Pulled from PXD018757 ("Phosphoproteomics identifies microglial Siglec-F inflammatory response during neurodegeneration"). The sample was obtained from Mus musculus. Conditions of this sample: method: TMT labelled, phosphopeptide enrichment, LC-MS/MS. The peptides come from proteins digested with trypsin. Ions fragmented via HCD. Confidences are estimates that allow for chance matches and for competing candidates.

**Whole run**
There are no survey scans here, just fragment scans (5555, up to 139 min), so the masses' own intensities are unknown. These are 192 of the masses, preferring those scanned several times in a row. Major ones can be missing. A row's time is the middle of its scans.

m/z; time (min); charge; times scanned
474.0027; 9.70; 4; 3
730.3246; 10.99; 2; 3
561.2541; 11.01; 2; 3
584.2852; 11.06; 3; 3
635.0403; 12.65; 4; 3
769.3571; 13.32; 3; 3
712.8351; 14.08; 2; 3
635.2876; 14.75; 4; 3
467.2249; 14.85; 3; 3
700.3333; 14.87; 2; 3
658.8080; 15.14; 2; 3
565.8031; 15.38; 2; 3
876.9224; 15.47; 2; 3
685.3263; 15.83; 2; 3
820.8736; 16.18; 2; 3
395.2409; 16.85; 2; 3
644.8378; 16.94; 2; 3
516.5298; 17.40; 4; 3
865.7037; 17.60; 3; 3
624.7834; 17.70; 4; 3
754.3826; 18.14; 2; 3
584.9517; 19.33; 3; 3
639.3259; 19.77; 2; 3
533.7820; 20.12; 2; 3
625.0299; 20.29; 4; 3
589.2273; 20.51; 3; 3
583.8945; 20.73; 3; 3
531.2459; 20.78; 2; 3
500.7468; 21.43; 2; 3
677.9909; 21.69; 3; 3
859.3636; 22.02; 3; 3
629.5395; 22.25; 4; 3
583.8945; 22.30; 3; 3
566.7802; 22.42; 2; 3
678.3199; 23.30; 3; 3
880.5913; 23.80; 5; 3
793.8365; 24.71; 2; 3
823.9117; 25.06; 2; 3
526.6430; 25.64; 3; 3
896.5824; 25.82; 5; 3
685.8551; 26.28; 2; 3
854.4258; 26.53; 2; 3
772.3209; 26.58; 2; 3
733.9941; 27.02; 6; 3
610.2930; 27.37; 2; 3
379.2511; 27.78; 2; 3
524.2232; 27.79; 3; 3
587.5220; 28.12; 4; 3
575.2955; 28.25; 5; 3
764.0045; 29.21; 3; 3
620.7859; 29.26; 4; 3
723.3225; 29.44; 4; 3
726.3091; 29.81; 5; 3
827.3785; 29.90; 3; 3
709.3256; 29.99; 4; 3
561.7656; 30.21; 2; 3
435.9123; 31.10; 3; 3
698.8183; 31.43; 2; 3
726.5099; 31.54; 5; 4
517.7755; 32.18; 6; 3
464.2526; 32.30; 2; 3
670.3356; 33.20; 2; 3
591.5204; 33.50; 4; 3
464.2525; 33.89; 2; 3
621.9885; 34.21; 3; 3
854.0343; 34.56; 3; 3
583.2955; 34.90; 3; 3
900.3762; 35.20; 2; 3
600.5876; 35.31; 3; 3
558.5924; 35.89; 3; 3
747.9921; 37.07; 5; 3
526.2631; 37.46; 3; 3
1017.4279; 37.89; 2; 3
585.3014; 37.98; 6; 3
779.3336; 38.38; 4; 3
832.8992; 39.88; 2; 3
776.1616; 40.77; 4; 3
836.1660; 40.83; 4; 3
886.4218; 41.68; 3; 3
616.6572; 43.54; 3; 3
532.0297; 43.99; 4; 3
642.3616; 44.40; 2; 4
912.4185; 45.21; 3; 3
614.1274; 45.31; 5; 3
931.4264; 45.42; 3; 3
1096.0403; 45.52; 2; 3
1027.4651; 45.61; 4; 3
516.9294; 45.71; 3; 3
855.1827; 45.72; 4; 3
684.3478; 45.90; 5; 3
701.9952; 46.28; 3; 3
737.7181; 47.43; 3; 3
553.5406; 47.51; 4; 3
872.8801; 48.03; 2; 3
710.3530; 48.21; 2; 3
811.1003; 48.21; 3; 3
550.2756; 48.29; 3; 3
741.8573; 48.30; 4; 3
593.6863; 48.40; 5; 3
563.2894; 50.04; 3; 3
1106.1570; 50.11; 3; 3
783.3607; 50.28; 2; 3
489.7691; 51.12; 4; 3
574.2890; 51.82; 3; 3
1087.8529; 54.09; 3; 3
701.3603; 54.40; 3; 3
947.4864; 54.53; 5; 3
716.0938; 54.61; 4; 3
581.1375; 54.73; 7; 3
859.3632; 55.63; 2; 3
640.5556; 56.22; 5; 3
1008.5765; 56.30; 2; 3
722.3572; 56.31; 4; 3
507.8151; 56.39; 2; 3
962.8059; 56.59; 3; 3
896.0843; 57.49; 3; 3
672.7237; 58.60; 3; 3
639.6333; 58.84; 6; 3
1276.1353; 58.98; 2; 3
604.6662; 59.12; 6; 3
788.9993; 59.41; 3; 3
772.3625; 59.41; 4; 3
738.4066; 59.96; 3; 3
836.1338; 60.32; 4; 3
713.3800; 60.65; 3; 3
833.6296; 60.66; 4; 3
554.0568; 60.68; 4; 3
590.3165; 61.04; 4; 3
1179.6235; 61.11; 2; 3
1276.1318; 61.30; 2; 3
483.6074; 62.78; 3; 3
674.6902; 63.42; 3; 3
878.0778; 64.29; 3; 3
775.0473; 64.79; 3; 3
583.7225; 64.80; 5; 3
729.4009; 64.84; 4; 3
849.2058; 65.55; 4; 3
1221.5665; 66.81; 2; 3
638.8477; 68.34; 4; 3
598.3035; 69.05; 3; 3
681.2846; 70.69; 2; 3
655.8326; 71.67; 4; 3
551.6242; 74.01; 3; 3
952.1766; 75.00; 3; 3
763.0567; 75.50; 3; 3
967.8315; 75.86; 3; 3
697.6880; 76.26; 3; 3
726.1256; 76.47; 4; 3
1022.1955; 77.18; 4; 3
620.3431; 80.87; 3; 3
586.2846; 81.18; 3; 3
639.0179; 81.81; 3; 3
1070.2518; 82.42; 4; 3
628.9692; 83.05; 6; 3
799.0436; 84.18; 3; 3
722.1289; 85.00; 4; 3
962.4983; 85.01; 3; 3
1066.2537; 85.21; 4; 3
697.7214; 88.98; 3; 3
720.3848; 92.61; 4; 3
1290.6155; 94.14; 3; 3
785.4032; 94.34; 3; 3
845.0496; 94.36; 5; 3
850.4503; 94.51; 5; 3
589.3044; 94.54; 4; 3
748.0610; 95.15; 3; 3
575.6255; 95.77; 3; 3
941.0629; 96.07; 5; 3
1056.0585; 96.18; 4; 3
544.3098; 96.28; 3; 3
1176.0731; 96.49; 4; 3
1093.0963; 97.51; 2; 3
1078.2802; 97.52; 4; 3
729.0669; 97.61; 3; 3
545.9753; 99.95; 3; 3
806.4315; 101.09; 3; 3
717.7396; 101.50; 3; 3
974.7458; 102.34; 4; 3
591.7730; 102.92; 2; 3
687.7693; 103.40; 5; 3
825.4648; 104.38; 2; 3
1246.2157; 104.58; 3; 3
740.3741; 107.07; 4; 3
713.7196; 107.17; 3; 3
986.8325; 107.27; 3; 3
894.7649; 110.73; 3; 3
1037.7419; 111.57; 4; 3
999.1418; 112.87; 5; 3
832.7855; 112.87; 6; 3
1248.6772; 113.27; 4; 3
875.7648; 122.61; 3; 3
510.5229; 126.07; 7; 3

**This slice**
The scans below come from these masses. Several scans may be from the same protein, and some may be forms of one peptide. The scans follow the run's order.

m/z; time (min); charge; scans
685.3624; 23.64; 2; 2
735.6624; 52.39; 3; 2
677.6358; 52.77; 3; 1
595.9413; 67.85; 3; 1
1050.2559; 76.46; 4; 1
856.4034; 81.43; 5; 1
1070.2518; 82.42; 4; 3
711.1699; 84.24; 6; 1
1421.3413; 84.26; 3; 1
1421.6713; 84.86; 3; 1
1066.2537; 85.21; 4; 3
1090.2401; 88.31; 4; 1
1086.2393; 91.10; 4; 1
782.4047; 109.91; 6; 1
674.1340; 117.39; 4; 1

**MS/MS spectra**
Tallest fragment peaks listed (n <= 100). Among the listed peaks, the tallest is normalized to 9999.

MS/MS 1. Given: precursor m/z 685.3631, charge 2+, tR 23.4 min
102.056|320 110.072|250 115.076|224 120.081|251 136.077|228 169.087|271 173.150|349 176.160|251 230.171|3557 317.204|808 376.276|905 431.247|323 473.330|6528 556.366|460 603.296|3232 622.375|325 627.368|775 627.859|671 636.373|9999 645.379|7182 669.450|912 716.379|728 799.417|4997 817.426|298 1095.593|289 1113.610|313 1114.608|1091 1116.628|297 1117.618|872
Assignment: (tmt)-SNGDLT(ph)PK(tmt)
Probability correct: 0.99
Next best: n/a
Annotation: 376.276: y1, 473.330: y2, 317.204: b1, 431.247: b2, 603.296: b4, 716.379: b5, 556.366: y3-H3PO4, 669.450: y4-H3PO4, 799.417: b6-H3PO4, 636.373: p-H3PO4^2, 230.171: intact tag

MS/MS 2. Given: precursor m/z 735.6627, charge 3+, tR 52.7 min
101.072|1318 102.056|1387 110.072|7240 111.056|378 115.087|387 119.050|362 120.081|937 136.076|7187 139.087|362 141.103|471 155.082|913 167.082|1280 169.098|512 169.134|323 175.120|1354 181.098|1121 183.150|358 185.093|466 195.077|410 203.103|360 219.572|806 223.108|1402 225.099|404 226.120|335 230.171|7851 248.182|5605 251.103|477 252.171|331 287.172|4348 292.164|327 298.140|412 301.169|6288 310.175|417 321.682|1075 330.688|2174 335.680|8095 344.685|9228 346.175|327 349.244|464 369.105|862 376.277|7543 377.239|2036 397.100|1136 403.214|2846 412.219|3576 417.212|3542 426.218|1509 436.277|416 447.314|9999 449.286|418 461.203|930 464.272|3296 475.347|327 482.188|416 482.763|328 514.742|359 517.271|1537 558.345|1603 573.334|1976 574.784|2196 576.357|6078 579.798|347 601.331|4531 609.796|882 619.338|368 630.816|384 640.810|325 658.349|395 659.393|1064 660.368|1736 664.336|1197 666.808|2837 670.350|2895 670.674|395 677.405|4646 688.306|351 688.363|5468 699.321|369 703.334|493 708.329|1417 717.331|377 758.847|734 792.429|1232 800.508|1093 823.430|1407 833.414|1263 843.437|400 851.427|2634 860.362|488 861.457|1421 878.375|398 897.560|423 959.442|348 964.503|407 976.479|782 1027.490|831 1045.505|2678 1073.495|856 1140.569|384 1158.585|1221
Assignment: (tmt)-FSHSYLS(ph)DS(ph)DTEAK(tmt)
Probability correct: 0.99
Next best: n/a
Annotation: 376.277: y1, 447.314: y2, 576.357: y3, 677.405: y4, 792.429: y5, 377.239: b1, 464.272: b2, 601.331: b3, 301.169: b3^2, 688.363: b4, 344.685: b4^2, 851.427: b5, 426.218: b5^2, 964.503: b6, 482.763: b6^2, 558.345: y3-H2O, 659.393: y4-H2O, 861.457: y6-H3PO4, 976.479: y7-H3PO4, 292.164: b3-H2O^2, 670.350: b4-H2O, 335.680: b4-H2O^2, 833.414: b5-H2O, 417.212: b5-H2O^2, 517.271: b7-H3PO4^2, 574.784: b8-H3PO4^2, 349.244: a1, 436.277: a2, 573.334: a3, 660.368: a4, 823.430: a5, 223.108: int. SY-CO, 225.099: int. SH, 251.103: int. SY, 102.056: imm E, 110.072: imm H, 120.081: imm F, 136.076: imm Y, 230.171: intact tag

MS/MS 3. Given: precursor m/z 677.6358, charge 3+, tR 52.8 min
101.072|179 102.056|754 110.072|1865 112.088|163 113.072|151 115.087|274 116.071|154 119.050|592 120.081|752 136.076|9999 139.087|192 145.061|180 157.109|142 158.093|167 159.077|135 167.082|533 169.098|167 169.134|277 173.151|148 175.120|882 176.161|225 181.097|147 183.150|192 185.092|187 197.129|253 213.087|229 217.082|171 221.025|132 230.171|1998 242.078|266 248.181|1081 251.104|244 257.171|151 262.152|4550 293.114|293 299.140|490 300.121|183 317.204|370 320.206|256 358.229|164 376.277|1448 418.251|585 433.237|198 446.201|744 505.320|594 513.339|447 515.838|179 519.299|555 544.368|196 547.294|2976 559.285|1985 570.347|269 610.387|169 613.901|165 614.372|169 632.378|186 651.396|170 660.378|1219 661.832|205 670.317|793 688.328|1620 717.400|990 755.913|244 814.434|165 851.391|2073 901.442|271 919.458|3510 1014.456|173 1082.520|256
Assignment: (tmt)-STELGSDYYELS(ph)DSR
Probability correct: 0.99
Next best: n/a
Annotation: 175.120: y1, 262.152: y2, 317.204: b1, 418.251: b2, 547.294: b3, 660.378: b4, 717.400: b5, 919.458: b7, 1082.520: b8, 157.109: y1-H2O, 158.093: y1-NH3, 446.201: y4-H3PO4, 559.285: y5-H3PO4, 688.328: y6-H3PO4, 851.391: y7-H3PO4, 1014.456: y8-H3PO4, 901.442: b7-H2O, 519.299: a3, 145.061: int. GS, 293.114: int. YE, 102.056: imm E, 112.088: imm R-NH3, 136.076: imm Y, 230.171: intact tag

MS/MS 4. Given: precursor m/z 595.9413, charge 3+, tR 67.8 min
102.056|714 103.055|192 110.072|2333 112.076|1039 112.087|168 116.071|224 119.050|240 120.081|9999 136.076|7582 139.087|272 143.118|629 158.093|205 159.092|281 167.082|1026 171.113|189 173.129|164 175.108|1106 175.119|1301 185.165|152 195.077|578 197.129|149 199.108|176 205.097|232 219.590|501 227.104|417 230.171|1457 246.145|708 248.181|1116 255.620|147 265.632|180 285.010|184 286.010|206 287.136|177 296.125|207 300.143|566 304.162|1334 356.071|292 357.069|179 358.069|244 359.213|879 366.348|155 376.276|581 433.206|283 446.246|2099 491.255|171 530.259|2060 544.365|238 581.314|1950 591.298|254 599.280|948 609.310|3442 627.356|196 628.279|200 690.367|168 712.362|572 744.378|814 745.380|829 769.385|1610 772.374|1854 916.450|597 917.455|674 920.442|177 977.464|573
Assignment: (tmt)-ESYYFGLS(ph)PEER
Probability correct: 0.99
Next best: n/a
Annotation: 175.119: y1, 304.162: y2, 433.206: y3, 530.259: y4, 265.632: y4^2, 359.213: b1, 446.246: b2, 609.310: b3, 772.374: b4, 158.093: y1-NH3, 287.136: y2-NH3, 599.280: y5-H3PO4, 300.143: y5-H3PO4^2, 712.362: y6-H3PO4, 769.385: y7-H3PO4, 916.450: y8-H3PO4, 591.298: b3-H2O, 581.314: a3, 744.378: a4, 143.118: int. GL-CO, 171.113: int. GL, 199.108: int. PE-CO, 205.097: int. FG, 227.104: int. PE, 102.056: imm E, 112.087: imm R-NH3, 120.081: imm F, 136.076: imm Y, 230.171: intact tag, 917.455: y8-H3PO4 13C

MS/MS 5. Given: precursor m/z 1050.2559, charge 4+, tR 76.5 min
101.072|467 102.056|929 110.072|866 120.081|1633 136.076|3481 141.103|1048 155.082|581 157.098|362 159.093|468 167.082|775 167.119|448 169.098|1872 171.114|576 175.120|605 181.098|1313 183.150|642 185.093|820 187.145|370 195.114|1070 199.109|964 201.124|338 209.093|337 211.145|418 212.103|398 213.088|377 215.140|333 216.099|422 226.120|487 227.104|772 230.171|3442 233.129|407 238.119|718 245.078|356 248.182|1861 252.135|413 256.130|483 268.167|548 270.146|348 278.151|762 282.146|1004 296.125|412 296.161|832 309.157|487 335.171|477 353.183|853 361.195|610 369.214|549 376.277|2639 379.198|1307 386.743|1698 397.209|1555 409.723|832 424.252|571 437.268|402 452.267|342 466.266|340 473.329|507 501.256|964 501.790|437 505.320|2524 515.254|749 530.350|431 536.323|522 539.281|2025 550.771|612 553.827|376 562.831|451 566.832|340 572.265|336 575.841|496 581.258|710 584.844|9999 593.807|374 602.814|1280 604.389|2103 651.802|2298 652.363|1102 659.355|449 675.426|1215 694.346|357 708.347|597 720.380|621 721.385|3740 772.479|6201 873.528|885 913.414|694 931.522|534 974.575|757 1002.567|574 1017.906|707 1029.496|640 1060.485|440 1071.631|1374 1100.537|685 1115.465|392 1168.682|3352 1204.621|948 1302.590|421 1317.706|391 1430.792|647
Assignment: (tmt)-GHDLS(ph)PLASDILTNTSGSM(ox)DEGDDYLPPTTPAVEK(tmt)
Probability correct: 0.99
Next best: n/a
Annotation: 376.277: y1, 505.320: y2, 604.389: y3, 675.426: y4, 772.479: y5, 386.743: y5^2, 873.528: y6, 437.268: y6^2, 974.575: y7, 1071.631: y8, 536.323: y8^2, 1168.682: y9, 584.844: y9^2, 424.252: b2, 539.281: b3, 270.146: b3^2, 652.363: b4, 1029.496: b7, 515.254: b7^2, 1100.537: b8, 550.771: b8^2, 1302.590: b10, 651.802: b10^2, 708.347: b11^2, 575.841: y9-H2O^2, 721.385: b5-H3PO4, 361.195: b5-H3PO4^2, 409.723: b6-H3PO4^2, 931.522: b7-H3PO4, 466.266: b7-H3PO4^2, 1002.567: b8-H3PO4, 1204.621: b10-H3PO4, 602.814: b10-H3PO4^2, 1317.706: b11-H3PO4, 659.355: b11-H3PO4^2, 1430.792: b12-H3PO4, 141.103: int. PA-CO, 167.119: int. PP-CO, 169.098: int. PA, 171.114: int. AV, 181.098: int. PT-H2O, 183.150: int. PL-CO, 187.145: int. LT-CO, 195.114: int. PP, 199.109: int. PT, 211.145: int. PL, 215.140: int. LT, 216.099: int. TN, 245.078: int. DE, 268.167: int. PAV, 278.151: int. PPT-H2O, 296.161: int. PPT, 369.214: int. PLAS, 397.209: int. PPTT, 102.056: imm E, 110.072: imm H, 136.076: imm Y, 230.171: intact tag

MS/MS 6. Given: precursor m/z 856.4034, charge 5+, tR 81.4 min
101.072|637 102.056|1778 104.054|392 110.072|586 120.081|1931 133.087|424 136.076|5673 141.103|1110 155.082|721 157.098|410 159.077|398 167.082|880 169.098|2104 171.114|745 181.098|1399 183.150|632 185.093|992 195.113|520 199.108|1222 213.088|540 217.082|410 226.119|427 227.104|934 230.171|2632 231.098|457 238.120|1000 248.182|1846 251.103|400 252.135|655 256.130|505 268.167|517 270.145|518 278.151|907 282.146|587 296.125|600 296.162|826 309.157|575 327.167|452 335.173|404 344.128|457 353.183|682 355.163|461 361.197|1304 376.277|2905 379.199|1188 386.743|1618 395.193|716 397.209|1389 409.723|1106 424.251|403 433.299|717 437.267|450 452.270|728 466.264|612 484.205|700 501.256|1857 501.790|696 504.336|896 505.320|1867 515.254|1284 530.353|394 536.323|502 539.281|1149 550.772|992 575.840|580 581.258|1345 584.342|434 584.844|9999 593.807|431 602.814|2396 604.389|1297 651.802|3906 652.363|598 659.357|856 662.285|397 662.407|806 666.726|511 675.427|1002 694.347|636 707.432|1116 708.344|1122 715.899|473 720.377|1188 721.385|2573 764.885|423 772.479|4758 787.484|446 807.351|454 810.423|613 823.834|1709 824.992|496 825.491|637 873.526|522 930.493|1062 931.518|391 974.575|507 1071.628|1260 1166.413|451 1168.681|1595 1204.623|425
Assignment: (tmt)-GHDLS(ph)PLASDILTNTS(ph)GSM(ox)DEGDDYLPPTTPAVEK(tmt)
Probability correct: 0.25
Next best: (tmt)-GHDLS(ph)PLASDILTNT(ph)SGSM(ox)DEGDDYLPPTTPAVEK(tmt) (0.20); (tmt)-GHDLS(ph)PLASDILTNTSGS(ph)M(ox)DEGDDYLPPTTPAVEK(tmt) (0.20); (tmt)-GHDLS(ph)PLASDILT(ph)NTSGSM(ox)DEGDDYLPPTTPAVEK(tmt) (0.20)
Annotation for the leading candidate: 376.277: y1, 505.320: y2, 604.389: y3, 675.427: y4, 772.479: y5, 386.743: y5^2, 873.526: y6, 437.267: y6^2, 974.575: y7, 1071.628: y8, 536.323: y8^2, 1168.681: y9, 584.844: y9^2, 424.251: b2, 539.281: b3, 270.145: b3^2, 652.363: b4, 515.254: b7^2, 550.772: b8^2, 651.802: b10^2, 708.344: b11^2, 764.885: b12^2, 575.840: y9-H2O^2, 721.385: b5-H3PO4, 361.197: b5-H3PO4^2, 409.723: b6-H3PO4^2, 931.518: b7-H3PO4, 466.264: b7-H3PO4^2, 1204.623: b10-H3PO4, 602.814: b10-H3PO4^2, 659.357: b11-H3PO4^2, 715.899: b12-H3PO4^2, 141.103: int. PA-CO, 159.077: int. AS, 169.098: int. PA, 171.114: int. AV, 181.098: int. PT-H2O, 195.113: int. PP, 199.108: int. PT, 268.167: int. PAV, 278.151: int. PPT-H2O, 296.162: int. PPT, 397.209: int. PPTT, 102.056: imm E, 104.054: imm M, 110.072: imm H, 136.076: imm Y, 230.171: intact tag

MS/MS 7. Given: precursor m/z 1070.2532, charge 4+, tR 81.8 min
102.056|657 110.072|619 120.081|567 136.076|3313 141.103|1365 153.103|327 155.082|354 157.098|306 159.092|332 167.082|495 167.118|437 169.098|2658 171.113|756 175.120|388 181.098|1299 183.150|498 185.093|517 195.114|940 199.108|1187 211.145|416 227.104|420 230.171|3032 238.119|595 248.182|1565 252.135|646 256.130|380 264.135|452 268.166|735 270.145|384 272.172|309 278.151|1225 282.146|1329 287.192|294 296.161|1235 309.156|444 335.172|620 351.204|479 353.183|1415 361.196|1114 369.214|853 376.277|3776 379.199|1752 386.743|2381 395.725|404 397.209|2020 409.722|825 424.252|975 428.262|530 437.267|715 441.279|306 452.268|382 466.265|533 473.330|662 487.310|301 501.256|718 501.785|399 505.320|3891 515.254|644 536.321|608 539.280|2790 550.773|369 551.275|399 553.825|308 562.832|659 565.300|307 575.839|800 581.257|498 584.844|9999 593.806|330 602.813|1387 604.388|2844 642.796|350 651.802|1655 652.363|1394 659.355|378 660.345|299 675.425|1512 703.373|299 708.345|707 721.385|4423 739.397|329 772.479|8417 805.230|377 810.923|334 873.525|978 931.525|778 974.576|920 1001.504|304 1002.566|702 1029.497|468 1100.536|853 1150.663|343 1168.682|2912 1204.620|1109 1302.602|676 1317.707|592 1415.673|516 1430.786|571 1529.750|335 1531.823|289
Assignment: (tmt)-GHDLS(ph)PLASDILTNTS(ph)GSM(ox)DEGDDYLPPTTPAVEK(tmt)
Probability correct: 0.25
Next best: (tmt)-GHDLS(ph)PLASDILTNTSGS(ph)M(ox)DEGDDYLPPTTPAVEK(tmt) (0.20); (tmt)-GHDLS(ph)PLASDILTNT(ph)SGSM(ox)DEGDDYLPPTTPAVEK(tmt) (0.20); (tmt)-GHDLS(ph)PLASDILT(ph)NTSGSM(ox)DEGDDYLPPTTPAVEK(tmt) (0.15)
Annotation for the leading candidate: 376.277: y1, 505.320: y2, 604.388: y3, 675.425: y4, 772.479: y5, 386.743: y5^2, 873.525: y6, 437.267: y6^2, 974.576: y7, 536.321: y8^2, 1168.682: y9, 584.844: y9^2, 287.192: b1, 424.252: b2, 539.280: b3, 270.145: b3^2, 652.363: b4, 1029.497: b7, 515.254: b7^2, 1100.536: b8, 550.773: b8^2, 1302.602: b10, 651.802: b10^2, 1415.673: b11, 708.345: b11^2, 487.310: y2-H2O, 428.262: y6-H2O^2, 1150.663: y9-H2O, 575.839: y9-H2O^2, 721.385: b5-H3PO4, 361.196: b5-H3PO4^2, 409.722: b6-H3PO4^2, 931.525: b7-H3PO4, 466.265: b7-H3PO4^2, 1002.566: b8-H3PO4, 501.785: b8-H3PO4^2, 1204.620: b10-H3PO4, 602.813: b10-H3PO4^2, 642.796: b10-H2O^2, 1317.707: b11-H3PO4, 659.355: b11-H3PO4^2, 1430.786: b12-H3PO4, 1531.823: b13-H3PO4, 1001.504: a7, 141.103: int. PA-CO, 167.118: int. PP-CO, 169.098: int. PA, 171.113: int. AV, 181.098: int. PT-H2O, 183.150: int. PL-CO, 195.114: int. PP, 199.108: int. PT, 211.145: int. PL, 268.166: int. PAV, 278.151: int. PPT-H2O, 296.161: int. PPT, 369.214: int. PLAS, 397.209: int. PPTT, 565.300: int. PPTTPA, 102.056: imm E, 110.072: imm H, 136.076: imm Y, 230.171: intact tag, 551.275: b8^2 13C

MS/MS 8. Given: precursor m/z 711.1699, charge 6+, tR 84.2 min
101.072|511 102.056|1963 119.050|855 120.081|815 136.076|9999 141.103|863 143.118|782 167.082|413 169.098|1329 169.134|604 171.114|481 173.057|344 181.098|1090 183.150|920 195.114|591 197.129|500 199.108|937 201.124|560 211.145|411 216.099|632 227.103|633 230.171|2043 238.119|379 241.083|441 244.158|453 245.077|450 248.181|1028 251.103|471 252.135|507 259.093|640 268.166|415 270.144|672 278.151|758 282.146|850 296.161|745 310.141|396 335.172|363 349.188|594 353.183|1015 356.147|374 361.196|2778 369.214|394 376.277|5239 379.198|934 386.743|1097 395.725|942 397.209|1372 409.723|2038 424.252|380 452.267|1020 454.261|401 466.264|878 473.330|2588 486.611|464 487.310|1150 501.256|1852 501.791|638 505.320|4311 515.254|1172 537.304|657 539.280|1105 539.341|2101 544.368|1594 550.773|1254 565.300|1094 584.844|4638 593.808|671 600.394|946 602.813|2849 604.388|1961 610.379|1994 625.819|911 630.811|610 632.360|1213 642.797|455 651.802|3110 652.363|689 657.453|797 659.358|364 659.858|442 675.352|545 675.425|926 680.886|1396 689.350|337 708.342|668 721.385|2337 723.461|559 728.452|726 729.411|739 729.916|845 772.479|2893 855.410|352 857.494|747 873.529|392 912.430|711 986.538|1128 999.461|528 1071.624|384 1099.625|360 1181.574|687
Assignment: (tmt)-GHDLS(ph)PLASDILT(ph)NTSGSMDEGDDYLPPTTPAVEK(tmt)
Probability correct: 0.25
Next best: (tmt)-GHDLS(ph)PLASDILTNTS(ph)GSMDEGDDYLPPTTPAVEK(tmt) (0.20); (tmt)-GHDLS(ph)PLASDILTNTSGS(ph)MDEGDDYLPPTTPAVEK(tmt) (0.20); (tmt)-GHDLS(ph)PLASDILTNT(ph)SGSMDEGDDYLPPTTPAVEK(tmt) (0.20)
Annotation for the leading candidate: 376.277: y1, 505.320: y2, 604.388: y3, 675.425: y4, 772.479: y5, 386.743: y5^2, 873.529: y6, 1071.624: y8, 584.844: y9^2, 424.252: b2, 539.280: b3, 270.144: b3^2, 652.363: b4, 515.254: b7^2, 550.773: b8^2, 651.802: b10^2, 708.342: b11^2, 487.310: y2-H2O, 244.158: y2-H2O^2, 721.385: b5-H3PO4, 361.196: b5-H3PO4^2, 409.723: b6-H3PO4^2, 466.264: b7-H3PO4^2, 602.813: b10-H3PO4^2, 642.797: b10-H2O^2, 659.358: b11-H3PO4^2, 141.103: int. PA-CO, 143.118: int. AV-CO, 169.098: int. PA, 171.114: int. AV, 173.057: int. GD, 181.098: int. PT-H2O, 183.150: int. PL-CO, 195.114: int. PP, 199.108: int. PT, 211.145: int. PL, 216.099: int. NT, 245.077: int. DE, 268.166: int. PAV, 278.151: int. PPT-H2O, 296.161: int. PPT, 369.214: int. PLAS, 397.209: int. PPTT, 565.300: int. PPTTPA, 102.056: imm E, 136.076: imm Y, 230.171: intact tag, 659.858: b11-H3PO4^2 13C

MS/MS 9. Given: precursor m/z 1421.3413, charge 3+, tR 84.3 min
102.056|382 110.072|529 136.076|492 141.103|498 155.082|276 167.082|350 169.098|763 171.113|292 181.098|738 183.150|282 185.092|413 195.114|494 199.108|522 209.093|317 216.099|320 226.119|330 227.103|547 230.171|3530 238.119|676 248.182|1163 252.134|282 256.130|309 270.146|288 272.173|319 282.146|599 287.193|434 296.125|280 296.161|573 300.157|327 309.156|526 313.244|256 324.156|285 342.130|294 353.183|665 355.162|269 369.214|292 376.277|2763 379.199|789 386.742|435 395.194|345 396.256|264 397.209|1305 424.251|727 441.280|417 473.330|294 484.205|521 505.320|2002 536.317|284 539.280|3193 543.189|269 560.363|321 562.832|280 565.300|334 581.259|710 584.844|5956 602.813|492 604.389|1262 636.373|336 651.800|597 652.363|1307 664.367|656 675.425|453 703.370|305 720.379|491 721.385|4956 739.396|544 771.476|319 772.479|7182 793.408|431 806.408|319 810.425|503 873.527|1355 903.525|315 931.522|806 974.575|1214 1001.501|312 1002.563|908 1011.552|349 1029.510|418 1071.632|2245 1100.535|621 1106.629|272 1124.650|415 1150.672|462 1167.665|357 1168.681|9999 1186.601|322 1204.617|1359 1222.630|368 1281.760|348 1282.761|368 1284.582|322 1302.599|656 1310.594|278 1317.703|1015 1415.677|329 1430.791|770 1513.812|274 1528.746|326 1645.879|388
Assignment: (tmt)-GHDLS(ph)PLASDILTNTSGSMDEGDDY(ph)LPPTTPAVEK(tmt)
Probability correct: 0.25
Next best: (tmt)-GHDLS(ph)PLASDILT(ph)NTSGSMDEGDDYLPPTTPAVEK(tmt) (0.20); (tmt)-GHDLS(ph)PLASDILTNTS(ph)GSMDEGDDYLPPTTPAVEK(tmt) (0.20); (tmt)-GHDLS(ph)PLASDILTNTSGS(ph)MDEGDDYLPPTTPAVEK(tmt) (0.20)
Annotation for the leading candidate: 376.277: y1, 505.320: y2, 604.389: y3, 675.425: y4, 772.479: y5, 386.742: y5^2, 873.527: y6, 974.575: y7, 1071.632: y8, 536.317: y8^2, 1168.681: y9, 584.844: y9^2, 1281.760: y10, 287.193: b1, 424.251: b2, 539.280: b3, 270.146: b3^2, 652.363: b4, 1100.535: b8, 1302.599: b10, 651.800: b10^2, 1415.677: b11, 1150.672: y9-H2O, 721.385: b5-H3PO4, 931.522: b7-H3PO4, 1002.563: b8-H3PO4, 1204.617: b10-H3PO4, 1284.582: b10-H2O, 602.813: b10-H3PO4^2, 1317.703: b11-H3PO4, 1430.791: b12-H3PO4, 806.408: b13-H2O^2, 1645.879: b14-H3PO4, 396.256: a2, 141.103: int. PA-CO, 169.098: int. PA, 171.113: int. AV, 181.098: int. PT-H2O, 195.114: int. PP, 199.108: int. PT, 216.099: int. TN, 282.146: int. PTT-H2O, 296.161: int. PPT, 300.157: int. PTT, 369.214: int. PLAS, 397.209: int. PPTT, 565.300: int. PPTTPA, 102.056: imm E, 110.072: imm H, 136.076: imm Y, 230.171: intact tag, 1282.761: y10 13C

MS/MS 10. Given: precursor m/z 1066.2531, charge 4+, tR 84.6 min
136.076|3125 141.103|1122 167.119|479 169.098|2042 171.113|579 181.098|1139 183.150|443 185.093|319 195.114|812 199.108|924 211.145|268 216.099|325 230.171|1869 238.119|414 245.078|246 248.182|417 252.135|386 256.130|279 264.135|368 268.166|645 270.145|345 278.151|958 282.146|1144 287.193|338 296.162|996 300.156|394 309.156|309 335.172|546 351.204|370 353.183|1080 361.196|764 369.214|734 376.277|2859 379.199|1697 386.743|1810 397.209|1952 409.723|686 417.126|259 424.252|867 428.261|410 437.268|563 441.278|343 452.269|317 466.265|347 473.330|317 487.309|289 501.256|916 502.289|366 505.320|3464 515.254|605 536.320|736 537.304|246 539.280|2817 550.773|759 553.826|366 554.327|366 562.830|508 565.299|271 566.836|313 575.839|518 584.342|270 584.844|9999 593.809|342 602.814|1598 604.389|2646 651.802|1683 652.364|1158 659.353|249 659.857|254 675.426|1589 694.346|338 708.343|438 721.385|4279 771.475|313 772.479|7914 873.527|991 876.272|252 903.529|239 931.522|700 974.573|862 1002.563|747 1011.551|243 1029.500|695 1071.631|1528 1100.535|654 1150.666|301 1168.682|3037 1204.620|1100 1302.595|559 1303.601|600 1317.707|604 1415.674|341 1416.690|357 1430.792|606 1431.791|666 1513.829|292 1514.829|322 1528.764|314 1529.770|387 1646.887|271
Assignment: (tmt)-GHDLS(ph)PLASDILTNTSGSMDEGDDY(ph)LPPTTPAVEK(tmt)
Probability correct: 0.20
Next best: (tmt)-GHDLS(ph)PLASDILT(ph)NTSGSMDEGDDYLPPTTPAVEK(tmt) (0.20); (tmt)-GHDLS(ph)PLASDILTNTS(ph)GSMDEGDDYLPPTTPAVEK(tmt) (0.20); (tmt)-GHDLS(ph)PLASDILTNTSGS(ph)MDEGDDYLPPTTPAVEK(tmt) (0.20)
Annotation for the leading candidate: 376.277: y1, 505.320: y2, 604.389: y3, 675.426: y4, 772.479: y5, 386.743: y5^2, 873.527: y6, 437.268: y6^2, 974.573: y7, 1071.631: y8, 536.320: y8^2, 1168.682: y9, 584.844: y9^2, 287.193: b1, 424.252: b2, 539.280: b3, 270.145: b3^2, 652.364: b4, 1029.500: b7, 515.254: b7^2, 1100.535: b8, 550.773: b8^2, 1302.595: b10, 651.802: b10^2, 1415.674: b11, 708.343: b11^2, 1528.764: b12, 487.309: y2-H2O, 428.261: y6-H2O^2, 1150.666: y9-H2O, 575.839: y9-H2O^2, 721.385: b5-H3PO4, 361.196: b5-H3PO4^2, 409.723: b6-H3PO4^2, 931.522: b7-H3PO4, 466.265: b7-H3PO4^2, 1002.563: b8-H3PO4, 1204.620: b10-H3PO4, 602.814: b10-H3PO4^2, 1317.707: b11-H3PO4, 659.353: b11-H3PO4^2, 1430.792: b12-H3PO4, 141.103: int. PA-CO, 167.119: int. PP-CO, 169.098: int. PA, 171.113: int. AV, 181.098: int. PT-H2O, 183.150: int. PL-CO, 195.114: int. PP, 199.108: int. PT, 211.145: int. PL, 216.099: int. TN, 245.078: int. DE, 268.166: int. PAV, 278.151: int. PPT-H2O, 282.146: int. PTT-H2O, 296.162: int. PPT, 300.156: int. PTT, 369.214: int. PLAS, 397.209: int. PPTT, 417.126: int. DEGD, 565.299: int. PPTTPA, 136.076: imm Y, 230.171: intact tag, 659.857: b11-H3PO4^2 13C, 1303.601: b10 13C, 1416.690: b11 13C, 1431.791: b12-H3PO4 13C, 1529.770: b12 13C

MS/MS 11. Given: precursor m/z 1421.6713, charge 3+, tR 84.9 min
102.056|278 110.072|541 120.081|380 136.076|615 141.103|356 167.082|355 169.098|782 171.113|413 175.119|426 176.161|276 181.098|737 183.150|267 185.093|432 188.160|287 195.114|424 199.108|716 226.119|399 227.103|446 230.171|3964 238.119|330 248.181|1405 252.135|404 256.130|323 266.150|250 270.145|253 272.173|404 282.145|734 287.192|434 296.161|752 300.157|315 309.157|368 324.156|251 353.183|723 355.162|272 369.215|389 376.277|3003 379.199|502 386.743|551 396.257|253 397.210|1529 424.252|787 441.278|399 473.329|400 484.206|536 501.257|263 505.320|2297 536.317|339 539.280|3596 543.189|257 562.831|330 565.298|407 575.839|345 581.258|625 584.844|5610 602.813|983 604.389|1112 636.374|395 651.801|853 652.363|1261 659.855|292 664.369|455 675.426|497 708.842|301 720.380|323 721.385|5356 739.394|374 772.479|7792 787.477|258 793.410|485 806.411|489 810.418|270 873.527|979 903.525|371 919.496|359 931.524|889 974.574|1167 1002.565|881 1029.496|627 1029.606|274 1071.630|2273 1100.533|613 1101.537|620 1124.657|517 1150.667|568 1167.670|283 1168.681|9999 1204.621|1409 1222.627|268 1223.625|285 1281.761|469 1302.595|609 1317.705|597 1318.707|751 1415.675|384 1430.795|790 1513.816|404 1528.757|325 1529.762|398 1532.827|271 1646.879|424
Assignment: (tmt)-GHDLS(ph)PLASDILT(ph)NTSGSMDEGDDYLPPTTPAVEK(tmt) isolated at M+1
Probability correct: 0.55
Next best: (tmt)-GHDLS(ph)PLASDILTNTS(ph)GSMDEGDDYLPPTTPAVEK(tmt) isolated at M+1 (0.15); (tmt)-GHDLS(ph)PLASDILTNTSGS(ph)MDEGDDYLPPTTPAVEK(tmt) isolated at M+1 (0.15); (tmt)-GHDLS(ph)PLASDILTNT(ph)SGSMDEGDDYLPPTTPAVEK(tmt) isolated at M+1 (0.10)
Annotation for the leading candidate: 376.277: y1, 505.320: y2, 604.389: y3, 675.426: y4, 772.479: y5, 386.743: y5^2, 873.527: y6, 974.574: y7, 1071.630: y8, 536.317: y8^2, 1168.681: y9, 584.844: y9^2, 1281.761: y10, 287.192: b1, 424.252: b2, 539.280: b3, 270.145: b3^2, 652.363: b4, 1029.496: b7, 1100.533: b8, 1302.595: b10, 651.801: b10^2, 1415.675: b11, 1528.757: b12, 1150.667: y9-H2O, 575.839: y9-H2O^2, 721.385: b5-H3PO4, 931.524: b7-H3PO4, 1002.565: b8-H3PO4, 1204.621: b10-H3PO4, 602.813: b10-H3PO4^2, 1317.705: b11-H3PO4, 1430.795: b12-H3PO4, 806.411: b13-H3PO4^2, 396.257: a2, 141.103: int. PA-CO, 169.098: int. PA, 171.113: int. AV, 181.098: int. PT-H2O, 195.114: int. PP, 199.108: int. PT, 282.145: int. PTT-H2O, 296.161: int. PPT, 300.157: int. PTT, 369.215: int. PLAS, 397.210: int. PPTT, 565.298: int. PPTTPA, 102.056: imm E, 110.072: imm H, 136.076: imm Y, 230.171: intact tag, 1101.537: b8 13C, 1318.707: b11-H3PO4 13C, 1529.762: b12 13C

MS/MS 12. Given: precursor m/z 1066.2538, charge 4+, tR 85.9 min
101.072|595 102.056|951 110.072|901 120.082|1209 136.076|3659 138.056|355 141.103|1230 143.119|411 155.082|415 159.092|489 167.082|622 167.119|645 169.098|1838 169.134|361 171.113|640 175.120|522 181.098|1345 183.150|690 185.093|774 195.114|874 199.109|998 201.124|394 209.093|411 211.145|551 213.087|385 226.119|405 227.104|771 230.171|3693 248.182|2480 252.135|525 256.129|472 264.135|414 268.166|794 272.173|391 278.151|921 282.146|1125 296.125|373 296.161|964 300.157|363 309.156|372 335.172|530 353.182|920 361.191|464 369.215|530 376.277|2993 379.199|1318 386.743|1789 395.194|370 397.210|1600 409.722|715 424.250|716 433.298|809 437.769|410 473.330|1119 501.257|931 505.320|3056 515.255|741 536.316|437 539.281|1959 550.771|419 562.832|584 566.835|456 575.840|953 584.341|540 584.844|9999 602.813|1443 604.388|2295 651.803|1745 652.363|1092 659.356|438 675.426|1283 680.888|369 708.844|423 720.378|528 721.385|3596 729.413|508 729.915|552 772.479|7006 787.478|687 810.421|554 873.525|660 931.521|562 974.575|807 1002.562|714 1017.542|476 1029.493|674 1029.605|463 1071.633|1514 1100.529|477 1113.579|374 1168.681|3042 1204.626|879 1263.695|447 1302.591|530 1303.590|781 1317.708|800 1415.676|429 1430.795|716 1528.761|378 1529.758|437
Assignment: (tmt)-GHDLS(ph)PLASDILT(ph)NTSGSMDEGDDYLPPTTPAVEK(tmt)
Probability correct: 0.30
Next best: (tmt)-GHDLS(ph)PLASDILTNTS(ph)GSMDEGDDYLPPTTPAVEK(tmt) (0.25); (tmt)-GHDLS(ph)PLASDILTNTSGS(ph)MDEGDDYLPPTTPAVEK(tmt) (0.20); (tmt)-GHDLS(ph)PLASDILTNT(ph)SGSMDEGDDYLPPTTPAVEK(tmt) (0.20)
Annotation for the leading candidate: 376.277: y1, 505.320: y2, 604.388: y3, 675.426: y4, 772.479: y5, 386.743: y5^2, 873.525: y6, 974.575: y7, 1071.633: y8, 536.316: y8^2, 1168.681: y9, 584.844: y9^2, 424.250: b2, 539.281: b3, 652.363: b4, 1029.493: b7, 515.255: b7^2, 1100.529: b8, 550.771: b8^2, 1302.591: b10, 651.803: b10^2, 1415.676: b11, 1528.761: b12, 575.840: y9-H2O^2, 721.385: b5-H3PO4, 361.191: b5-H3PO4^2, 409.722: b6-H3PO4^2, 931.521: b7-H3PO4, 1002.562: b8-H3PO4, 1204.626: b10-H3PO4, 602.813: b10-H3PO4^2, 1317.708: b11-H3PO4, 659.356: b11-H3PO4^2, 1430.795: b12-H3PO4, 141.103: int. PA-CO, 143.119: int. AV-CO, 167.119: int. PP-CO, 169.098: int. PA, 171.113: int. AV, 181.098: int. PT-H2O, 183.150: int. PL-CO, 195.114: int. PP, 199.109: int. PT, 211.145: int. PL, 268.166: int. PAV, 278.151: int. PPT-H2O, 282.146: int. PTT-H2O, 296.161: int. PPT, 300.157: int. PTT, 369.215: int. PLAS, 397.210: int. PPTT, 102.056: imm E, 110.072: imm H, 136.076: imm Y, 230.171: intact tag, 1303.590: b10 13C, 1529.758: b12 13C

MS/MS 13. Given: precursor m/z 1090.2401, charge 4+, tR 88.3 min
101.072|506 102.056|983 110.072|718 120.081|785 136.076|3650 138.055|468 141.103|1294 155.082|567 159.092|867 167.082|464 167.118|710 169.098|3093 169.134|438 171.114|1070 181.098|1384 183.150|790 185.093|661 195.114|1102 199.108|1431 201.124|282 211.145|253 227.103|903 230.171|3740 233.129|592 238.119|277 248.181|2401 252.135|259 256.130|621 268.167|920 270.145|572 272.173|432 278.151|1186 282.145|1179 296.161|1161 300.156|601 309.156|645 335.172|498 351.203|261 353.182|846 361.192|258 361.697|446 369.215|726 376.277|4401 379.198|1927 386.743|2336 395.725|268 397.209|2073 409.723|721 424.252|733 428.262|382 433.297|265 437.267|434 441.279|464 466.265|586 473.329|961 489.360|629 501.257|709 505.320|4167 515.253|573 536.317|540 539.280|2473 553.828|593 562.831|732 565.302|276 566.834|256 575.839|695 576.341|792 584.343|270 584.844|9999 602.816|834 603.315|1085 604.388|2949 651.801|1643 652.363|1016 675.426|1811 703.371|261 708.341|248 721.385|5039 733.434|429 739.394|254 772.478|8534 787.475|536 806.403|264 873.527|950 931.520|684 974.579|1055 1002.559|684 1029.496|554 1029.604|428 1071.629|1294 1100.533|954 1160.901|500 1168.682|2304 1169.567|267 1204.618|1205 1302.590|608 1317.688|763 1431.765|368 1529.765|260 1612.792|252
Assignment: (tmt)-GHDLS(ph)PLASDILT(ph)NTS(ph)GSM(ox)DEGDDYLPPTTPAVEK(tmt)
Probability correct: 0.30
Next best: (tmt)-GHDLS(ph)PLASDILT(ph)NTSGS(ph)M(ox)DEGDDYLPPTTPAVEK(tmt) (0.25); (tmt)-GHDLS(ph)PLASDILT(ph)NT(ph)SGSM(ox)DEGDDYLPPTTPAVEK(tmt) (0.15); (tmt)-GHDLS(ph)PLASDILTNTS(ph)GS(ph)M(ox)DEGDDYLPPTTPAVEK(tmt) (0.05)
Annotation for the leading candidate: 376.277: y1, 505.320: y2, 604.388: y3, 675.426: y4, 772.478: y5, 386.743: y5^2, 873.527: y6, 437.267: y6^2, 974.579: y7, 1071.629: y8, 536.317: y8^2, 1168.682: y9, 584.844: y9^2, 424.252: b2, 539.280: b3, 270.145: b3^2, 652.363: b4, 1029.496: b7, 515.253: b7^2, 1100.533: b8, 1302.590: b10, 651.801: b10^2, 708.341: b11^2, 428.262: y6-H2O^2, 575.839: y9-H2O^2, 721.385: b5-H3PO4, 361.192: b5-H3PO4^2, 409.723: b6-H3PO4^2, 931.520: b7-H3PO4, 466.265: b7-H3PO4^2, 1002.559: b8-H3PO4, 1169.567: b9-H2O, 1204.618: b10-H3PO4, 602.816: b10-H3PO4^2, 806.403: b13-H3PO4^2, 141.103: int. PA-CO, 167.118: int. PP-CO, 169.098: int. PA, 171.114: int. AV, 181.098: int. PT-H2O, 183.150: int. PL-CO, 195.114: int. PP, 199.108: int. PT, 211.145: int. PL, 268.167: int. PAV, 278.151: int. PPT-H2O, 282.145: int. PTT-H2O, 296.161: int. PPT, 300.156: int. PTT, 369.215: int. PLAS, 397.209: int. PPTT, 565.302: int. PPTTPA, 102.056: imm E, 110.072: imm H, 136.076: imm Y, 230.171: intact tag, 576.341: y9-H2O^2 13C, 603.315: b10-H3PO4^2 13C

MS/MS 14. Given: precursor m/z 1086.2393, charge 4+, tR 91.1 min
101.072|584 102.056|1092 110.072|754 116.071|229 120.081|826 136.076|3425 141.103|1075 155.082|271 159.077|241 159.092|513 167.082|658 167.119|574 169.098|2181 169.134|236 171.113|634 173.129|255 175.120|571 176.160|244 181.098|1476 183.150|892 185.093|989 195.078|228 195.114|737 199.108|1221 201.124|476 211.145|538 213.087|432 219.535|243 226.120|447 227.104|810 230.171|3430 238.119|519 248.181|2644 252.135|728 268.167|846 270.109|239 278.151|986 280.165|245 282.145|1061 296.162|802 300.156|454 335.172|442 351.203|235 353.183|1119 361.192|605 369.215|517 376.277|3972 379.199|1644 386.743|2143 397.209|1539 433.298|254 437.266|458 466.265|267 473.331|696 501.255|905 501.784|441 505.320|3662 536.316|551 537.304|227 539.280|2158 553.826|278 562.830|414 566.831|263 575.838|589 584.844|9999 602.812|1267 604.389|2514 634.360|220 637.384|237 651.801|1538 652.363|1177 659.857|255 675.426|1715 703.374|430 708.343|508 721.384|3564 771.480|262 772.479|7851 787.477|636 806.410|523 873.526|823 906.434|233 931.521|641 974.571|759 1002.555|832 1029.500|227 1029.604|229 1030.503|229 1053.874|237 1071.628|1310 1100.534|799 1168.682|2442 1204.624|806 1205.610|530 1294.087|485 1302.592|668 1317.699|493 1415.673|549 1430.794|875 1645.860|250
Assignment: (tmt)-GHDLS(ph)PLASDILT(ph)NTS(ph)GSMDEGDDYLPPTTPAVEK(tmt)
Probability correct: 0.25
Next best: (tmt)-GHDLS(ph)PLASDILT(ph)NTSGS(ph)MDEGDDYLPPTTPAVEK(tmt) (0.25); (tmt)-GHDLS(ph)PLASDILT(ph)NT(ph)SGSMDEGDDYLPPTTPAVEK(tmt) (0.15); (tmt)-GHDLS(ph)PLASDILTNTS(ph)GS(ph)MDEGDDYLPPTTPAVEK(tmt) (0.05)
Annotation for the leading candidate: 376.277: y1, 505.320: y2, 604.389: y3, 675.426: y4, 772.479: y5, 386.743: y5^2, 873.526: y6, 437.266: y6^2, 974.571: y7, 1071.628: y8, 536.316: y8^2, 1168.682: y9, 584.844: y9^2, 539.280: b3, 652.363: b4, 1029.500: b7, 1100.534: b8, 1302.592: b10, 651.801: b10^2, 1415.673: b11, 708.343: b11^2, 575.838: y9-H2O^2, 721.384: b5-H3PO4, 361.192: b5-H3PO4^2, 931.521: b7-H3PO4, 466.265: b7-H3PO4^2, 1002.555: b8-H3PO4, 501.784: b8-H3PO4^2, 1204.624: b10-H3PO4, 602.812: b10-H3PO4^2, 1317.699: b11-H3PO4, 1430.794: b12-H3PO4, 806.410: b13-H3PO4^2, 141.103: int. PA-CO, 159.077: int. AS, 167.119: int. PP-CO, 169.098: int. PA, 171.113: int. AV, 181.098: int. PT-H2O, 183.150: int. PL-CO, 195.114: int. PP, 199.108: int. PT, 211.145: int. PL, 268.167: int. PAV, 278.151: int. PPT-H2O, 282.145: int. PTT-H2O, 296.162: int. PPT, 300.156: int. PTT, 369.215: int. PLAS, 397.209: int. PPTT, 102.056: imm E, 110.072: imm H, 136.076: imm Y, 230.171: intact tag, 1030.503: b7 13C

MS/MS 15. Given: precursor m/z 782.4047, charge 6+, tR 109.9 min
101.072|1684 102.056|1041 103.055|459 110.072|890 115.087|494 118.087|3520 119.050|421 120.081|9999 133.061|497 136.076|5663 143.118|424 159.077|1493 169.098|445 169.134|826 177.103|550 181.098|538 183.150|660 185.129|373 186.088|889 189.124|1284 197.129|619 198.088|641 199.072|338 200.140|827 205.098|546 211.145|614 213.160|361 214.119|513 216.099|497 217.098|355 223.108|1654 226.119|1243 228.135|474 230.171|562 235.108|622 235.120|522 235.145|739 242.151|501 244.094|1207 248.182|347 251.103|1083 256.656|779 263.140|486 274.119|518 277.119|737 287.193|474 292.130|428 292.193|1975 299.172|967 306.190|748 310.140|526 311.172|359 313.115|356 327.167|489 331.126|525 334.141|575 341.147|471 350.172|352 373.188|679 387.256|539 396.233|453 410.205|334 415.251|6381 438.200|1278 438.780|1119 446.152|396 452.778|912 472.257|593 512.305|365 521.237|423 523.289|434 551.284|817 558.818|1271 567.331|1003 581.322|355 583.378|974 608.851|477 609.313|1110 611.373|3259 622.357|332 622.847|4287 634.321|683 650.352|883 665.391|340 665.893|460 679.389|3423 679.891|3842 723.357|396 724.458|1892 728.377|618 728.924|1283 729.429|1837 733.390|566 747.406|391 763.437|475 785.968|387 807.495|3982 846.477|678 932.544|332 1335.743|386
Assignment: (tmt)-GQPVLT(ph)PPDQLVIANIDQSDFEGFSYVNPQFVHPILQSAV
Probability correct: 0.60
Next best: n/a
Annotation: 118.087: y1, 189.124: y2, 1335.743: y12, 287.193: b1, 415.251: b2, 512.305: b3, 611.373: b4, 724.458: b5, 807.495: b6-H3PO4, 387.256: a2, 583.378: a4, 274.119: int. GFS-H2O, 292.130: int. GFS, 299.172: int. IAN, 310.140: int. PPD, 311.172: int. VNP, 313.115: int. DQS-H2O, 331.126: int. DQS, 334.141: int. FEG, 341.147: int. PDQ, 350.172: int. SYV, 373.188: int. PQF, 438.200: int. PPDQ, 446.152: int. DQSD, 472.257: int. PQFV, 551.284: int. PPDQL, 609.313: int. PQFVH, 650.352: int. PPDQLV, 101.072: imm Q, 102.056: imm E, 110.072: imm H, 120.081: imm F, 136.076: imm Y, 230.171: intact tag

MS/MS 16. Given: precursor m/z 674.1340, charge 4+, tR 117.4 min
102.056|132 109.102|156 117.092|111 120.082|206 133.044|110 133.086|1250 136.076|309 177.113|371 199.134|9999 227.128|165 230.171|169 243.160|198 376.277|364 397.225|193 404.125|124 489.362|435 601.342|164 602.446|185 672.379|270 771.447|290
Assignment: (tmt)-ELEAVC(cam)QDVLSLLDNYLIK(tmt)
Probability correct: 0.90
Next best: n/a
Annotation: 376.277: y1, 489.362: y2, 602.446: y3, 601.342: b3, 672.379: b4, 771.447: b5, 102.056: imm E, 133.044: imm C(cam), 136.076: imm Y, 230.171: intact tag

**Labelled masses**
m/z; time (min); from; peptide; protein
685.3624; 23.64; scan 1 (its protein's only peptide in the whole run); (tmt)-SNGDLT(ph)PK(tmt); Marcksl1 (rests on one peptide)
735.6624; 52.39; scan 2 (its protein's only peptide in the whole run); (tmt)-FSHSYLS(ph)DS(ph)DTEAK(tmt); Myo18a (rests on one peptide)
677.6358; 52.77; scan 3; (tmt)-STELGSDYYELS(ph)DSR; Map2
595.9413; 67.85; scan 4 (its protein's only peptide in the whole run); (tmt)-ESYYFGLS(ph)PEER; Otud4 (rests on one peptide)
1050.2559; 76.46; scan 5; (tmt)-GHDLS(ph)PLASDILTNTSGSM(ox)DEGDDYLPPTTPAVEK(tmt); Map2
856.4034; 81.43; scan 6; (tmt)-GHDLS(ph)PLASDILTNTS(ph)GSM(ox)DEGDDYLPPTTPAVEK(tmt) (site uncertain); Map2
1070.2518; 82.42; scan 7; (tmt)-GHDLS(ph)PLASDILTNTS(ph)GSM(ox)DEGDDYLPPTTPAVEK(tmt) (site uncertain); Map2
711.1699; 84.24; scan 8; (tmt)-GHDLS(ph)PLASDILT(ph)NTSGSMDEGDDYLPPTTPAVEK(tmt) (site uncertain); Map2
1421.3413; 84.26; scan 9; (tmt)-GHDLS(ph)PLASDILTNTSGSMDEGDDY(ph)LPPTTPAVEK(tmt) (site uncertain); Map2
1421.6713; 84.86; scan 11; (tmt)-GHDLS(ph)PLASDILT(ph)NTSGSMDEGDDYLPPTTPAVEK(tmt) isolated at M+1 (site uncertain); Map2
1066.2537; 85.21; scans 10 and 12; (tmt)-GHDLS(ph)PLASDILT(ph)NTSGSMDEGDDYLPPTTPAVEK(tmt) (site uncertain); Map2
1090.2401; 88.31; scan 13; (tmt)-GHDLS(ph)PLASDILT(ph)NTS(ph)GSM(ox)DEGDDYLPPTTPAVEK(tmt) (only a guess); Map2, if the peptide is right
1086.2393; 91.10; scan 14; (tmt)-GHDLS(ph)PLASDILT(ph)NTS(ph)GSMDEGDDYLPPTTPAVEK(tmt) (only a guess); Map2, if the peptide is right
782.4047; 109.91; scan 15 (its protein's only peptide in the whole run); (tmt)-GQPVLT(ph)PPDQLVIANIDQSDFEGFSYVNPQFVHPILQSAV (uncertain); Prkca, if the peptide is right (rests on one peptide)
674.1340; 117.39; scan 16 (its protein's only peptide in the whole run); (tmt)-ELEAVC(cam)QDVLSLLDNYLIK(tmt); Ywhag (rests on one peptide)

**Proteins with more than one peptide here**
- Scans 3, 5, 6, 7, 8, 9, 11 and 12: 2 peptides of Microtubule-associated protein 2 (Map2, P20357). These scans cover residues 583-597 and 722-756 of its 1828 residues. Scans 10, 13 and 14 may belong here too.